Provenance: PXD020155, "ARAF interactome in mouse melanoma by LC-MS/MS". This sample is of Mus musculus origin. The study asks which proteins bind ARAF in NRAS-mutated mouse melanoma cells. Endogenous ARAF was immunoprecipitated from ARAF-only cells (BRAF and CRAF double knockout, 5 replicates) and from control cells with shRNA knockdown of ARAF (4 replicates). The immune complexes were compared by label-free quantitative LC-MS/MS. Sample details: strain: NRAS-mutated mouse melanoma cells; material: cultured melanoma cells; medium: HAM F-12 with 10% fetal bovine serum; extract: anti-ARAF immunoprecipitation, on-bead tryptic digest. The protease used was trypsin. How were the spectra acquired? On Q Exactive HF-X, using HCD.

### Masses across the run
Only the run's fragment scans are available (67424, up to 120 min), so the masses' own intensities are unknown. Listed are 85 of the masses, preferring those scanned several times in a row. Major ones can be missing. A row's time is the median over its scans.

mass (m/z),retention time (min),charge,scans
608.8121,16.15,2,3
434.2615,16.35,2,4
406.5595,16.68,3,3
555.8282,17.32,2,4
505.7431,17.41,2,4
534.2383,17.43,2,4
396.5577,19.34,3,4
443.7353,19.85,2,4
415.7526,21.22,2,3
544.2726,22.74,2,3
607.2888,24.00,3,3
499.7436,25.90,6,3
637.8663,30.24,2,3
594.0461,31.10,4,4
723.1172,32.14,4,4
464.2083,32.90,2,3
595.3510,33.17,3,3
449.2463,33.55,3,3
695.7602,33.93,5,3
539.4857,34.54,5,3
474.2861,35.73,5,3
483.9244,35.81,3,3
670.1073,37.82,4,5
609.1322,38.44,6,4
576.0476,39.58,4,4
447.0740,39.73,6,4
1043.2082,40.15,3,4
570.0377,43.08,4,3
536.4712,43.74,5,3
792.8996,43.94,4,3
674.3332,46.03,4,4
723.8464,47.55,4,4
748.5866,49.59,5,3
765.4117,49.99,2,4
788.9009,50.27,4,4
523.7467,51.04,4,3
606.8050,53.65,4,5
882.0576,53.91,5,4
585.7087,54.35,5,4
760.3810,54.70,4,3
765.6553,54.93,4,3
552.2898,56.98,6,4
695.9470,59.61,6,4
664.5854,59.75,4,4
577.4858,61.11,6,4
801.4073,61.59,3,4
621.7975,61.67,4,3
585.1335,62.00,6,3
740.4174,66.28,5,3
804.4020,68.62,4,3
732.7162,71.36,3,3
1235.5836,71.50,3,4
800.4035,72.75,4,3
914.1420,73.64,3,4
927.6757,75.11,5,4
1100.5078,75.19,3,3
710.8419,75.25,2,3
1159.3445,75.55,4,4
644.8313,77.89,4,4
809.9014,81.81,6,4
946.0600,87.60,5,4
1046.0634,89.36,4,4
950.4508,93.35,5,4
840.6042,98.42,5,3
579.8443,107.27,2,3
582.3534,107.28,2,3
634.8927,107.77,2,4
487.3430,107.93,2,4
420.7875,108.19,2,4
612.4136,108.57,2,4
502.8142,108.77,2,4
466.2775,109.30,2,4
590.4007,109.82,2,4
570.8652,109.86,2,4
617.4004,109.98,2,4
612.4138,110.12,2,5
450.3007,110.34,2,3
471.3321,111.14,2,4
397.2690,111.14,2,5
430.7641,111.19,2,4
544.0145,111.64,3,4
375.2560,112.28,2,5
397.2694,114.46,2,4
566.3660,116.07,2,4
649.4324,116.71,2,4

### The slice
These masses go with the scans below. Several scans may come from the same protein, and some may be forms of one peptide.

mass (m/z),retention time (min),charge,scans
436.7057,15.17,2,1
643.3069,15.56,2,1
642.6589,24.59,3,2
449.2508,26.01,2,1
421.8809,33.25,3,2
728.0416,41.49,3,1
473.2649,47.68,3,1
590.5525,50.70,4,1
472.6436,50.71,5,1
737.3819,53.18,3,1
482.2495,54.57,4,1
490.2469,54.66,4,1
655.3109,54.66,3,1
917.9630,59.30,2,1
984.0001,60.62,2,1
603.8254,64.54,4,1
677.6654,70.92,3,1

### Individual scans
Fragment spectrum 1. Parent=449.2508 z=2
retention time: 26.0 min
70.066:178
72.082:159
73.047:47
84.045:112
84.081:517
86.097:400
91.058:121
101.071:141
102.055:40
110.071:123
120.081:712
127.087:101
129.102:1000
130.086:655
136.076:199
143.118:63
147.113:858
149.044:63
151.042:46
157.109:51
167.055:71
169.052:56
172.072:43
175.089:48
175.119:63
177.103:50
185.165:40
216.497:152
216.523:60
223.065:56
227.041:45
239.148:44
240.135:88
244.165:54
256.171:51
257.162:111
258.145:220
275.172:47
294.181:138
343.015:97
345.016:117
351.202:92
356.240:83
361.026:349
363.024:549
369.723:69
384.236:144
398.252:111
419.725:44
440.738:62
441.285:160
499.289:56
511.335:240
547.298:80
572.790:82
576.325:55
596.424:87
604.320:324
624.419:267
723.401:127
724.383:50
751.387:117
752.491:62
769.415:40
What each peak is:
y1 +K 147.113
y2 +F 294.181
y3 +G 351.202
b4 384.236
b5 +Y 547.298
b6 +G 604.320
b7 +F 751.387
y1-H2O 129.102
y1-NH3 130.086
a4 356.240
a6 576.325
parent-NH3^2+ 440.738
V immonium 72.082
K-NH3 immonium 84.081
F immonium 120.081
Y immonium 136.076
Rank 1: RGAVYGFK - 99%

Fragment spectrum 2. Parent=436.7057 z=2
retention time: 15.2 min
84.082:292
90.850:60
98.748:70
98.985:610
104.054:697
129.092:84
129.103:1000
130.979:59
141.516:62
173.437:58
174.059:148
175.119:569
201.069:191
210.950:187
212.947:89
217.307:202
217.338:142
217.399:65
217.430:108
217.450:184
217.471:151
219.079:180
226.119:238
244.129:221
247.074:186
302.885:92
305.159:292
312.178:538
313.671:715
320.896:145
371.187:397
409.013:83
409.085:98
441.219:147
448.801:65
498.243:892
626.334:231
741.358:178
What each peak is:
y1 +R 175.119
y2 +H 312.178
y3 +E 441.219
y4 +G 498.243
y5 +K 626.334
y5^2+ 313.671
y6 +D 741.358
y6^2+ 371.187
b2 +MD 247.074
y5-NH3^2+ 305.159
a2 219.079
internal-DK 244.129
K-NH3 immonium 84.082
M immonium 104.054
Rank 1: MDKGEHR - 99%

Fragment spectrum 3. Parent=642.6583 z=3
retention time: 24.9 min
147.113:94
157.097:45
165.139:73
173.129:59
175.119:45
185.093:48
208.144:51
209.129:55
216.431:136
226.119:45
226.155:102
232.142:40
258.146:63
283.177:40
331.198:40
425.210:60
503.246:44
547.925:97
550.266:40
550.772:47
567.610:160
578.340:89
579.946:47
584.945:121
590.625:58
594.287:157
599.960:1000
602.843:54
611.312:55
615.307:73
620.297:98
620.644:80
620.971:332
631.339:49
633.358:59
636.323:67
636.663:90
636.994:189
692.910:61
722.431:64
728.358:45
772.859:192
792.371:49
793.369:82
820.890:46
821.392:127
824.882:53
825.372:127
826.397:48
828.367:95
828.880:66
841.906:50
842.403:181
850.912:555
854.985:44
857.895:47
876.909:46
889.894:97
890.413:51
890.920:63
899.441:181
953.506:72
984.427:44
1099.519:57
What each peak is:
y1 +R 175.119
y2 +G 232.142
y11^2+ 636.323
y15^2+ 850.912
y15^3+ 567.610
y16^2+ +P 899.441
y16^3+ 599.960
b2 +KP 226.155
b11^2+ 594.287
y13-NH3^2+ 728.358
y14-H2O^2+ 793.369
y15-H2O^2+ 841.906
y15-NH3^2+ 842.403
y16-NH3^2+ 890.920
b2-H2O 208.144
b2-NH3 209.129
parent-H2O^3+ 636.663
parent-NH3^3+ 636.994
Rank 1: KPPMNSMRGGMPPR(+28.03)EGR - 35% / something else - 65%

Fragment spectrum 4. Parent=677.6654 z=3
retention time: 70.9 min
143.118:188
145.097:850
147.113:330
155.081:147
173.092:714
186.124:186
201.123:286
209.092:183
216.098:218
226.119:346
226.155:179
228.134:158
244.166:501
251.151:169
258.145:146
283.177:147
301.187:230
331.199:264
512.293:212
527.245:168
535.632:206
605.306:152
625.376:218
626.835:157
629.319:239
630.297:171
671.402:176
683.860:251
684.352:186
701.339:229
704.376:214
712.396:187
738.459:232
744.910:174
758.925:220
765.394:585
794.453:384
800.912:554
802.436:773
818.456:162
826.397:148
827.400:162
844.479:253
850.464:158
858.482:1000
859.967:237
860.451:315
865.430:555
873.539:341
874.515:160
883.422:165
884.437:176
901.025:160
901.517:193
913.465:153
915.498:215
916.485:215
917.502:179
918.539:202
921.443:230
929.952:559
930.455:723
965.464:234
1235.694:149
What each peak is:
y1 +K 147.113
y2 +P 244.166
y3 +S 331.199
y7 827.400
y11^2+ 626.835
y12^2+ +N 683.860
y13^2+ +Y 765.394
y14^2+ +A 800.912
y15^2+ +E 865.430
y16^2+ +E 929.952
y17^2+ +A 965.464
b2 +TA 173.092
y2-H2O 226.155
y16-NH3^2+ 921.443
b2-H2O 155.081
a2 145.097
y16^2+ iso1 930.455
Rank 1: TAEEAYNAVVRYFGESPK - 99%

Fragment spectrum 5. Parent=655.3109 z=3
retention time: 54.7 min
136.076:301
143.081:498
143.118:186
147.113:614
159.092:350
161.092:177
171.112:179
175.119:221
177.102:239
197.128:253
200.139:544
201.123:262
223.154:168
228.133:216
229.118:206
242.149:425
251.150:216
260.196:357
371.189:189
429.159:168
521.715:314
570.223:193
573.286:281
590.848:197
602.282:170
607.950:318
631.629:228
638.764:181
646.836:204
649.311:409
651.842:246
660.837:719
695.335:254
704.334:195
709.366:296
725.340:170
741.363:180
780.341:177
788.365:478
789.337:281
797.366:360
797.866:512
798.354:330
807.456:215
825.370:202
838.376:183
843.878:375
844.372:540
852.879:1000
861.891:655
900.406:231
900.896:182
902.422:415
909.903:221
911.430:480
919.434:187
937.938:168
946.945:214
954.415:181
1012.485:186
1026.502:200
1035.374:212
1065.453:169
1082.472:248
What each peak is:
y1 +K 147.113
y2 +L 260.196
y7 807.456
y13^2+ 797.366
y14^2+ +E 861.891
y15^2+ +V 911.430
y15^3+ 607.950
y16^2+ +A 946.945
y16^3+ 631.629
b2 +AA 143.081
b3 +V 242.149
b4 +E 371.189
b6 +WF 704.334
b9^2+ +D(+37.95)GK 521.715
b15^2+ 852.879
y12-H2O^2+ 695.335
y13-H2O^2+ 788.365
y15-H2O^2+ 902.422
y16-H2O^2+ 937.938
b10-H2O^2+ 570.223
b15-H2O^2+ 843.878
b15-NH3^2+ 844.372
b16-H2O^2+ 900.406
b16-NH3^2+ 900.896
parent-H2O^3+ 649.311
internal-AV-CO 143.118
internal-AV 171.112
internal-VE-CO 201.123
internal-VE 229.118
W immonium 159.092
y13^2+ iso1 797.866
Rank 1: AAVEWFDGKDFQGSKLK and a calcium ion in place of two protons (+37.947 Da), position not fixed by the fragments - 90%

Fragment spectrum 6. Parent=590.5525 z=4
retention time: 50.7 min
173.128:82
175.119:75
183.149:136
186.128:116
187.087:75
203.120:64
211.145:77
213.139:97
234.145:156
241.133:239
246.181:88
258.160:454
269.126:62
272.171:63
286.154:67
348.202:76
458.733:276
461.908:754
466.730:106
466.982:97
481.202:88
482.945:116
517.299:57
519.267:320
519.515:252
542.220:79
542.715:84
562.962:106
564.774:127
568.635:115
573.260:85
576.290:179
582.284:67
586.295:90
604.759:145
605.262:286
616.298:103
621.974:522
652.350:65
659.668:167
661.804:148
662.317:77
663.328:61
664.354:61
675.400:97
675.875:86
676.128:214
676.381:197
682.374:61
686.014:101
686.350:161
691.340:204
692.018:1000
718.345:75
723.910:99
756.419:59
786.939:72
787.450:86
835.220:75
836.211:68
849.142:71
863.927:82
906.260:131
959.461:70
What each peak is:
y1 +R 175.119
y8^2+ 458.733
y10^2+ +PD 564.774
y12^3+ +VR 461.908
y15^2+ +LDD 863.927
y15^3+ 576.290
y16^3+ +H 621.974
y17^3+ +L 659.668
y18^3+ +P 692.018
y18^4+ 519.267
b2 +WV 286.154
a2 258.160
parent-NH3^4+ 586.295
internal-PLH 348.202
internal-HLDD 481.202
internal-PLHLDD 691.340
y18^4+ iso1 519.515
Rank 1: WVPLHLDDVRPDSQERPGSR - 90%

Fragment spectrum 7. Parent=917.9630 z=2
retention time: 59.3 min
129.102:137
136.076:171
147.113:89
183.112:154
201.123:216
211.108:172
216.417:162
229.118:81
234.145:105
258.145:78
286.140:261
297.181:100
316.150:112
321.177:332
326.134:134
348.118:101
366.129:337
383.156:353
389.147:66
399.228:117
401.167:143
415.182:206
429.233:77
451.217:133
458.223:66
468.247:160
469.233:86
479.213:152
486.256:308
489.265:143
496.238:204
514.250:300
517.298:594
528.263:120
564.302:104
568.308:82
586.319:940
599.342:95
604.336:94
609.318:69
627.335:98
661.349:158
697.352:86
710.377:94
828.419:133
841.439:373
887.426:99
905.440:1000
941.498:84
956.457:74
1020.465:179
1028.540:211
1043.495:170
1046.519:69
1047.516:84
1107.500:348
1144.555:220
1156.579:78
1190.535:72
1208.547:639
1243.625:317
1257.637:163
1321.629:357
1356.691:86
What each peak is:
y1 +K 147.113
y2 +S 234.145
y3 +S 321.177
y5 +PA 489.265
y6 +P 586.319
y8 +NQ 828.419
y9 +L 941.498
y10 +S 1028.540
y12 +SQ 1243.625
b3 +YSD 366.129
b4 +L 479.213
y1-H2O 129.102
y6-H2O 568.308
y7-NH3 697.352
b3-H2O 348.118
a4 451.217
internal-SDL 316.150
internal-SDLL 429.233
Y immonium 136.076
Rank 1: YSDLLSQSLNQPPASSK - 99%
Likely co-fragmented peptide: EVDGLLTSDPM(+15.99)GSPVSSK, charge 2, m/z 917.94; its peaks: b2 229.118, b4 401.167, b5 514.250, y5 517.298, b6 627.335, y7 661.349, y9 905.440, y10 1020.465, y11 1107.500, y12 1208.547, y13 1321.629

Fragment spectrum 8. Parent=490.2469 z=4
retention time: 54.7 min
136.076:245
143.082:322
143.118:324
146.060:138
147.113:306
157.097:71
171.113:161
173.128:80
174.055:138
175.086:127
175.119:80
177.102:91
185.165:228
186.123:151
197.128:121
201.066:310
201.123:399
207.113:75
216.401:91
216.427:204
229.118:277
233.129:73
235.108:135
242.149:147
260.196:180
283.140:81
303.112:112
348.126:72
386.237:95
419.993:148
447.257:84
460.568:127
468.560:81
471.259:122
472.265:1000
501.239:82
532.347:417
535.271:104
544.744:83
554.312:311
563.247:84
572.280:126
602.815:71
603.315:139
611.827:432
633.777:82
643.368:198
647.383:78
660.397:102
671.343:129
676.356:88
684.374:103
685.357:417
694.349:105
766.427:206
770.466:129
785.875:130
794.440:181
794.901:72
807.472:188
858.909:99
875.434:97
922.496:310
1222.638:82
Compared with scan 5, the neutral mass is about 5.95 Da lighter. Shared peaks include that scan's b2, b3, y1, y2 and y7. Moved by the same mass, divided by the ion's charge: that scan's y14^2+ to 858.909.
What each peak is:
y1 +K 147.113
y2 +L 260.196
y5 +GSK 532.347
y6 +Q 660.397
y7 +F 807.472
y8 +D 922.496
y10^2+ +GK 554.312
y11 +D 1222.638
y11^2+ 611.827
y12^2+ +F 685.357
y14^2+ +EW(+31.99) 858.909
b2 +AA 143.082
b3 +V 242.149
y6-NH3 643.368
y11-H2O^2+ 602.815
y11-NH3^2+ 603.315
y12-H2O^2+ 676.356
y13-NH3^2+ 785.875
internal-GSKL 386.237
Rank 1: AAVEW(+31.99)FDGKDFQGSKLK - 90%

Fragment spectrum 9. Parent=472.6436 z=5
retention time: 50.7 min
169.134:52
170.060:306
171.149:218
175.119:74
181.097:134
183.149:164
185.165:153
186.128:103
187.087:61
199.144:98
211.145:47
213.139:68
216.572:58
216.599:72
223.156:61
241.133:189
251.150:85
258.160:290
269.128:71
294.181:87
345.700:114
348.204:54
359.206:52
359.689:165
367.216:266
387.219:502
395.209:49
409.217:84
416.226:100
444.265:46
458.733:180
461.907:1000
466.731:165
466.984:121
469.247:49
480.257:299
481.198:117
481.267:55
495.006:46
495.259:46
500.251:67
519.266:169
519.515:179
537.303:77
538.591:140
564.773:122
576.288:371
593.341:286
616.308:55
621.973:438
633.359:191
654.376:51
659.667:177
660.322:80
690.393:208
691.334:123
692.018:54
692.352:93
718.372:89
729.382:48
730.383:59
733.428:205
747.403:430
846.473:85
The same neutral mass as scan 6, at another charge and at about the same time. Recurring here: that scan's y1, y8^2+, y10^2+, y12^3+, y15^3+, y16^3+, y17^3+ and y18^3+.
What each peak is:
y1 +R 175.119
y4 +PGS 416.226
y8^2+ 458.733
y10^2+ +PD 564.773
y12^2+ +VR 692.352
y12^3+ 461.907
y13^3+ +D 500.251
y14^3+ +D 538.591
y15^3+ +L 576.288
y16^3+ +H 621.973
y17^3+ +L 659.667
y18^3+ +P 692.018
a2 258.160
internal-PLH 348.204
Rank 1: WVPLHLDDVRPDSQERPGSR - 99%

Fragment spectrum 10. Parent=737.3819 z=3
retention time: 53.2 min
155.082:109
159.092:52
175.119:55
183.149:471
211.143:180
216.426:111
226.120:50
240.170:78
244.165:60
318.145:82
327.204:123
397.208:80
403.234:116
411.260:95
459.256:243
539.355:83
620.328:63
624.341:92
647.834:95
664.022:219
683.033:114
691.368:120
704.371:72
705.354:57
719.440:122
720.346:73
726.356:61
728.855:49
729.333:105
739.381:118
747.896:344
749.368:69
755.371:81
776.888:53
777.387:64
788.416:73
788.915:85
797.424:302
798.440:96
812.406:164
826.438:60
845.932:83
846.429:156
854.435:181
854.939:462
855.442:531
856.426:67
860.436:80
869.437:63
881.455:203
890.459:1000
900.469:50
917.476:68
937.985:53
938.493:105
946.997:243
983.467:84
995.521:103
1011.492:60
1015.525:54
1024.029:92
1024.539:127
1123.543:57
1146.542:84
What each peak is:
y1 +R 175.119
y7^2+ 459.256
y10^2+ +VYD 647.834
y11^2+ +I 704.371
y12^2+ +S 747.896
y13^2+ +V 797.424
y14^2+ +D 854.939
y15^2+ +A 890.459
y16^2+ +I 946.997
y17^2+ +P 995.521
y17^3+ 664.022
y18^2+ +G 1024.029
b3 +YGP 318.145
y7-NH3 900.469
y12-NH3^2+ 739.381
y13-H2O^2+ 788.416
y13-NH3^2+ 788.915
y14-H2O^2+ 845.932
y14-NH3^2+ 846.429
y15-H2O^2+ 881.455
y16-H2O^2+ 937.985
y16-NH3^2+ 938.493
y18-NH3^2+ 1015.525
internal-GP 155.082
internal-PI-CO 183.149
internal-PI 211.143
internal-PIAD 397.208
y14^2+ iso1 855.442
y18^2+ iso1 1024.539
Rank 1: YGPIADVSIVYDQQSRRSR - 99%

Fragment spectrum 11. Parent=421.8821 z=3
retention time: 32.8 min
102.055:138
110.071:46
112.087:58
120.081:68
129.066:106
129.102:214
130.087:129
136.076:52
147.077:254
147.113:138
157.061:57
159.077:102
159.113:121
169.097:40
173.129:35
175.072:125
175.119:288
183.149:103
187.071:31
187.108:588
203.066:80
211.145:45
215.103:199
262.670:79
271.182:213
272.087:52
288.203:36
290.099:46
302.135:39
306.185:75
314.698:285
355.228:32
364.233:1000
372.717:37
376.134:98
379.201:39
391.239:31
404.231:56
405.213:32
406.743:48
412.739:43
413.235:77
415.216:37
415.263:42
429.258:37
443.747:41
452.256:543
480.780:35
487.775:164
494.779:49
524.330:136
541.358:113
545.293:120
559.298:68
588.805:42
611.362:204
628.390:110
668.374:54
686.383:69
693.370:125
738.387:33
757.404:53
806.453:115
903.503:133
What each peak is:
y1 +K 147.113
y5 693.370
y6 +L 806.453
y7 +P 903.503
y7^2+ 452.256
y8^2+ +A 487.775
y9^2+ +D 545.293
y10^2+ +S 588.805
b2 +SS 175.072
b3 +D 290.099
y1-H2O 129.102
y1-NH3 130.087
y7-NH3^2+ 443.747
b2-H2O 157.061
b3-H2O 272.087
a2 147.077
internal-PLQRFD 757.404
R-NH3 immonium 112.087
F immonium 120.081
Rank 1: SSDAPLQRFDK - 99%

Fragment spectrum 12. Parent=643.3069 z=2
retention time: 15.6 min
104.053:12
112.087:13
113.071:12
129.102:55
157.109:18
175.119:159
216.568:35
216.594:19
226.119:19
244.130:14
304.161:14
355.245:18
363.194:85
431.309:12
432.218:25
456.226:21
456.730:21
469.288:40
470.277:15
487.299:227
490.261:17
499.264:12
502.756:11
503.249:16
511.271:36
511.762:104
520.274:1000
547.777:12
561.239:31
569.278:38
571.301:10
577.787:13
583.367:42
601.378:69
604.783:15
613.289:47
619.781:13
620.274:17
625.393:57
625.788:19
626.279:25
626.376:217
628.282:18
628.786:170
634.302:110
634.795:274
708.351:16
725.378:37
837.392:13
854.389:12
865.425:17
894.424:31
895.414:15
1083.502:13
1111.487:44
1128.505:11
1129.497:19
Relative to scan 2, this peptide measures about 413.20 Da heavier. Shared peaks include that scan's y1. Moved by the same mass, divided by the ion's charge: that scan's y2 to 725.378 (y5 here), y5^2+ to 520.274 (y8^2+ here), y6^2+ to 577.787 (y9^2+ here).
What each peak is:
y1 +R 175.119
y2 +E 304.161
y3 +Q 432.218
y5 +HR 725.378
y5^2+ 363.194
y7^2+ +GE 456.226
y8^2+ +K 520.274
y9^2+ +D 577.787
b5 561.239
b7 +HR 854.389
b9 +QE 1111.487
y1-H2O 157.109
y4-NH3 571.301
y5-NH3 708.351
y6-NH3 837.392
y7-NH3 894.424
y8-H2O^2+ 511.271
y8-NH3^2+ 511.762
y9-NH3^2+ 569.278
a9 1083.502
parent-H2O^2+ 634.302
parent-NH3^2+ 634.795
internal-DK 244.130
M immonium 104.053
R-NH3 immonium 112.087
y7^2+ iso1 456.730
Rank 1: MDKGEHRQER - 99%

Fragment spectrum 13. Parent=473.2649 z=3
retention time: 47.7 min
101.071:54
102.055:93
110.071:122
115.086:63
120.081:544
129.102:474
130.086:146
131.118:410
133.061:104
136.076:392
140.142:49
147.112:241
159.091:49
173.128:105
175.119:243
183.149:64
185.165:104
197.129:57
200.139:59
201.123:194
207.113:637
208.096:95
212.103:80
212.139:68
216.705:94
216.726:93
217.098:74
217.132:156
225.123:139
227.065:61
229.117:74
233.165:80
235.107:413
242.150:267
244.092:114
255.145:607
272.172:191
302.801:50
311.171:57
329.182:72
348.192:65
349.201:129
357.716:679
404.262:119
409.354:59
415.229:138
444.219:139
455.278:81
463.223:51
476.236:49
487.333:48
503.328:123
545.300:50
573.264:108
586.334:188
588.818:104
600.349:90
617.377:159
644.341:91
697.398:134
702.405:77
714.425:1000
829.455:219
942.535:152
What each peak is:
y1 +K 147.112
y3 +TR 404.262
y4 +V 503.328
y5 +N 617.377
y6 +P 714.425
y6^2+ 357.716
y7 +D 829.455
y7^2+ 415.229
y8 +L 942.535
y9^2+ +F 545.300
y10^2+ +S 588.818
b2 +LQ 242.150
b3 +S 329.182
y1-H2O 129.102
y1-NH3 130.086
y5-NH3 600.349
y6-NH3 697.398
y6-NH3^2+ 349.201
y11-NH3^2+ 644.341
b2-NH3 225.123
b3-H2O 311.171
internal-VT-CO 173.128
internal-VT 201.123
internal-SF-CO 207.113
internal-PN 212.103
internal-SF-H2O 217.098
internal-LD 229.117
internal-SF 235.107
internal-SFL 348.192
Q immonium 101.071
F immonium 120.081
Rank 1: LQSFLDPNVTRK - 99%

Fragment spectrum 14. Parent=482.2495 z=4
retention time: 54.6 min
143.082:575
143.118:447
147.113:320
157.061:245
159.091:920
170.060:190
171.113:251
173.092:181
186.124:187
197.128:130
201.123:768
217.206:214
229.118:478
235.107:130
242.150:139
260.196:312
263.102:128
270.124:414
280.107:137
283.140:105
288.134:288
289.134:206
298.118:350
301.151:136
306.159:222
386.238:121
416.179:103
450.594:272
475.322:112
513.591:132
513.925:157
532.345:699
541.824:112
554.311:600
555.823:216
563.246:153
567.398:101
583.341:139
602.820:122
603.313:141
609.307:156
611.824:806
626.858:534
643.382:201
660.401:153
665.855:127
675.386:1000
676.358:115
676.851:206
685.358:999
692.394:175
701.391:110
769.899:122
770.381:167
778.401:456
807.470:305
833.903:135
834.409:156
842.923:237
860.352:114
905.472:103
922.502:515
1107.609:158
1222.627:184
Against scan 8, this peptide measures about 31.99 Da lighter. Shared peaks include scan 8's y5, y6, y7, y8, y10^2+, y11, y11^2+ and y12^2+. Moved by the same mass, divided by the ion's charge: that scan's y14^2+ to 842.923.
What each peak is:
y1 +K 147.113
y2 +L 260.196
y4 +SK 475.322
y5 +G 532.345
y6 +Q 660.401
y7 +F 807.470
y8 +D 922.502
y10 +GK 1107.609
y10^2+ 554.311
y11 +D 1222.627
y11^2+ 611.824
y12^2+ +F 685.358
y13^2+ +W 778.401
y14^2+ +E 842.923
b2 +AA 143.082
b3 +V 242.150
b15^2+ 833.903
y6-NH3 643.382
y8-NH3 905.472
y11-H2O^2+ 602.820
y11-NH3^2+ 603.313
y12-H2O^2+ 676.358
y12-NH3^2+ 676.851
y14-NH3^2+ 834.409
internal-AV-CO 143.118
internal-AV 171.113
internal-GK 186.124
internal-VE-CO 201.123
internal-VE 229.118
internal-FD-CO 235.107
internal-FD 263.102
internal-DGK 301.151
internal-GSKL 386.238
internal-DGKD 416.179
W immonium 159.091
Rank 1: AAVEWFDGKDFQGSKLK - 99%

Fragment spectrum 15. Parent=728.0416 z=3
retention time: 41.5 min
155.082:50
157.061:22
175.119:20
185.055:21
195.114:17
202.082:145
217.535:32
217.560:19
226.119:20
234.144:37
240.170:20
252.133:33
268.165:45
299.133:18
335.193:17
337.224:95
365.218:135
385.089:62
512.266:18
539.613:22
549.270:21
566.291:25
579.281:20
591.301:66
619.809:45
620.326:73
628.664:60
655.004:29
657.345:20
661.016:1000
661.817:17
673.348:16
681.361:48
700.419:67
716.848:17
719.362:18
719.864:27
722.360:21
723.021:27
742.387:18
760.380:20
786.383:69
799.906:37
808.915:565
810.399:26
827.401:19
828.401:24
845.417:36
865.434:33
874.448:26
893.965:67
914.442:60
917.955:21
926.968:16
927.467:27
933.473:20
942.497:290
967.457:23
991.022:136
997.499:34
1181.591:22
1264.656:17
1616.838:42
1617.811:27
What each peak is:
y2 +SK 234.144
y3 +T 335.193
y6 +PST 620.326
y13^2+ 673.348
y15^2+ +SS 760.380
y16 +P 1616.838
y16^2+ 808.915
y18^2+ +GI 893.965
y19^2+ +P 942.497
y19^3+ 628.664
y20^2+ +P 991.022
y20^3+ 661.016
b2 +SN 202.082
b3 +P 299.133
b6 +PGI 566.291
y8-NH3 828.401
y16-H2O^2+ 799.906
y19-H2O^2+ 933.473
b2-NH3 185.055
b6-NH3 549.270
b18-NH3^2+ 865.434
parent-NH3^3+ 722.360
internal-PPG 252.133
internal-PGI 268.165
internal-PPGI 365.218
Rank 1: SNPPGIPSSGSSRLPQPSTTSK - 90%

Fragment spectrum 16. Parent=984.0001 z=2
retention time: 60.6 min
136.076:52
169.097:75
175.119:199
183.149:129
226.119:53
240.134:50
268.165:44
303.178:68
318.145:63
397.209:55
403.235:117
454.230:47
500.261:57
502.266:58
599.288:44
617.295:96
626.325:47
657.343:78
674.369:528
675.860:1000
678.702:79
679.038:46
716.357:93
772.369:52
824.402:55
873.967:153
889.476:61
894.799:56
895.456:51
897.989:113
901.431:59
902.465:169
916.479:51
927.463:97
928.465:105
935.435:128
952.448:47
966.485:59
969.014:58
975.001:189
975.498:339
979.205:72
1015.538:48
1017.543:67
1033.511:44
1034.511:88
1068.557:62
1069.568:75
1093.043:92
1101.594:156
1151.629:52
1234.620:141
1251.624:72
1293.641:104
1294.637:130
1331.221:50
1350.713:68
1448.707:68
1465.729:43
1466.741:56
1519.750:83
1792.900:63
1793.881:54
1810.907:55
Compared with scan 10, the neutral mass is about 243.14 Da lighter. Shared peaks include scan 10's b3 and y1. Shifted by that mass, divided by the ion's charge: scan 10's y12^2+ to 626.325 (y10^2+ here), y13^2+ to 675.860 (y11^2+ here), y17^2+ to 873.967 (y15^2+ here), y18^2+ to 902.465 (y16^2+ here).
What each peak is:
y1 +R 175.119
y5 674.369
y7 +YD 952.448
y10 +SIV 1251.624
y10^2+ 626.325
y11 +V 1350.713
y11^2+ 675.860
y12 +D 1465.729
y15^2+ +PIA 873.967
y16^2+ +G 902.465
b3 +YGP 318.145
b5 +IA 502.266
b6 +D 617.295
b7 +V 716.357
b9 +SI 916.479
b10 +V 1015.538
b12 +YD 1293.641
b16 1792.900
y5-NH3 657.343
y6-NH3 772.369
y7-NH3 935.435
y8-H2O 1033.511
y8-NH3 1034.511
y10-NH3 1234.620
y12-NH3 1448.707
y13-NH3 1519.750
b6-H2O 599.288
parent-H2O^2+ 975.001
parent-NH3^2+ 975.498
internal-GPI 268.165
internal-PIAD 397.209
internal-QQSR 500.261
Y immonium 136.076
b12 iso1 1294.637
y12 iso1 1466.741
Rank 1: YGPIADVSIVYDQQSRR - 99%

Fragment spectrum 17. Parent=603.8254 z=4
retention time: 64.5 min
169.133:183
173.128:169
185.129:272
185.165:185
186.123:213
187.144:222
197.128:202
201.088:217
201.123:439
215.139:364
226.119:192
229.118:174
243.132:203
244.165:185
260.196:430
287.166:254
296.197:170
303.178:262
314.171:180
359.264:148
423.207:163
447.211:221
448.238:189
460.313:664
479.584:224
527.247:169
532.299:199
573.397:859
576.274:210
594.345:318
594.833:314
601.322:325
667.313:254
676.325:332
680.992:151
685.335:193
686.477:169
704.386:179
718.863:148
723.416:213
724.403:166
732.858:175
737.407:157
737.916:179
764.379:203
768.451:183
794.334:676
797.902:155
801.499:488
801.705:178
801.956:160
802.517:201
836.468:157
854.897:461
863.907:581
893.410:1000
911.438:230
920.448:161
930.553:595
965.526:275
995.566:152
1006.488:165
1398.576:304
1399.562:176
What each peak is:
y2 +LK 260.196
y3 +V 359.264
y4 +T 460.313
y5 +I 573.397
y6 +I 686.477
y7 +D 801.499
y8 +E 930.553
b3 +EHR 423.207
b7 911.438
b12^2+ 685.335
b15^2+ +IED 863.907
b15^3+ 576.274
b16^2+ +I 920.448
b5-H2O 601.322
b6-H2O 764.379
b7-H2O^2+ 447.211
b12-H2O^2+ 676.325
b13-H2O^2+ 732.858
b15-H2O^2+ 854.897
internal-PV-CO 169.133
internal-TV-CO 173.128
internal-GK 186.123
internal-TI-CO 187.144
internal-PV 197.128
internal-TV 201.123
internal-TI 215.139
internal-DI 229.118
internal-IE 243.132
Rank 1: EHRPVYEGKDGTIEDIITVLK - 99%

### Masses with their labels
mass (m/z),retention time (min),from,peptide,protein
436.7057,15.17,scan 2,MDKGEHR,Ewsr1
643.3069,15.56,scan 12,MDKGEHRQER,Ewsr1
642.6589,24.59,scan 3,KPPMNSMRGGMPPR(+28.03)EGR (only a guess),"Ewsr1, if the peptide is right"
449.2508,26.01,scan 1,RGAVYGFK,Fmnl3 (or a close relative)
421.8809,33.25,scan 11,SSDAPLQRFDK,Med29
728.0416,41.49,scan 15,SNPPGIPSSGSSRLPQPSTTSK,Zc2hc1a
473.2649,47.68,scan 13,LQSFLDPNVTRK,Fmnl3
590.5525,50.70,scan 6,WVPLHLDDVRPDSQERPGSR,Larp1b
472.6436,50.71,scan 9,WVPLHLDDVRPDSQERPGSR,Larp1b
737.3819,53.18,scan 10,YGPIADVSIVYDQQSRRSR,Tra2b
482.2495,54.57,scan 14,AAVEWFDGKDFQGSKLK,Ewsr1
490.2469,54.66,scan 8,AAVEW(+31.99)FDGKDFQGSKLK,Ewsr1
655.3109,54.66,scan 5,AAVEWFDGKDFQGSKLK + a calcium ion in place of two protons (+37.947 Da) (site open),Ewsr1
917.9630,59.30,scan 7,YSDLLSQSLNQPPASSK,Srcap
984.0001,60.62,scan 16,YGPIADVSIVYDQQSRR,Tra2b
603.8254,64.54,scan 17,EHRPVYEGKDGTIEDIITVLK,Fmnl3
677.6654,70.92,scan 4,TAEEAYNAVVRYFGESPK,Fmnl3

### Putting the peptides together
- Scans 1, 4, 13 and 17: 4 peptides of Formin-like protein 3 (Fmnl3, Q6ZPF4). These scans cover residues 86-97, 782-789, 890-907 and 981-1001 of its 1028 residues. 1 of the peptides could also come from a close relative.
- Scans 2, 5, 8, 12 and 14: 3 peptides of RNA-binding protein EWS (Ewsr1, Q61545). These scans cover residues 424-440 and 641-650 of its 655 residues. Scan 3 may belong here too.
- Scans 10 and 16: 2 peptides of Transformer-2 protein homolog beta (Tra2b, P62996). These scans cover residues 141-159 of its 288 residues.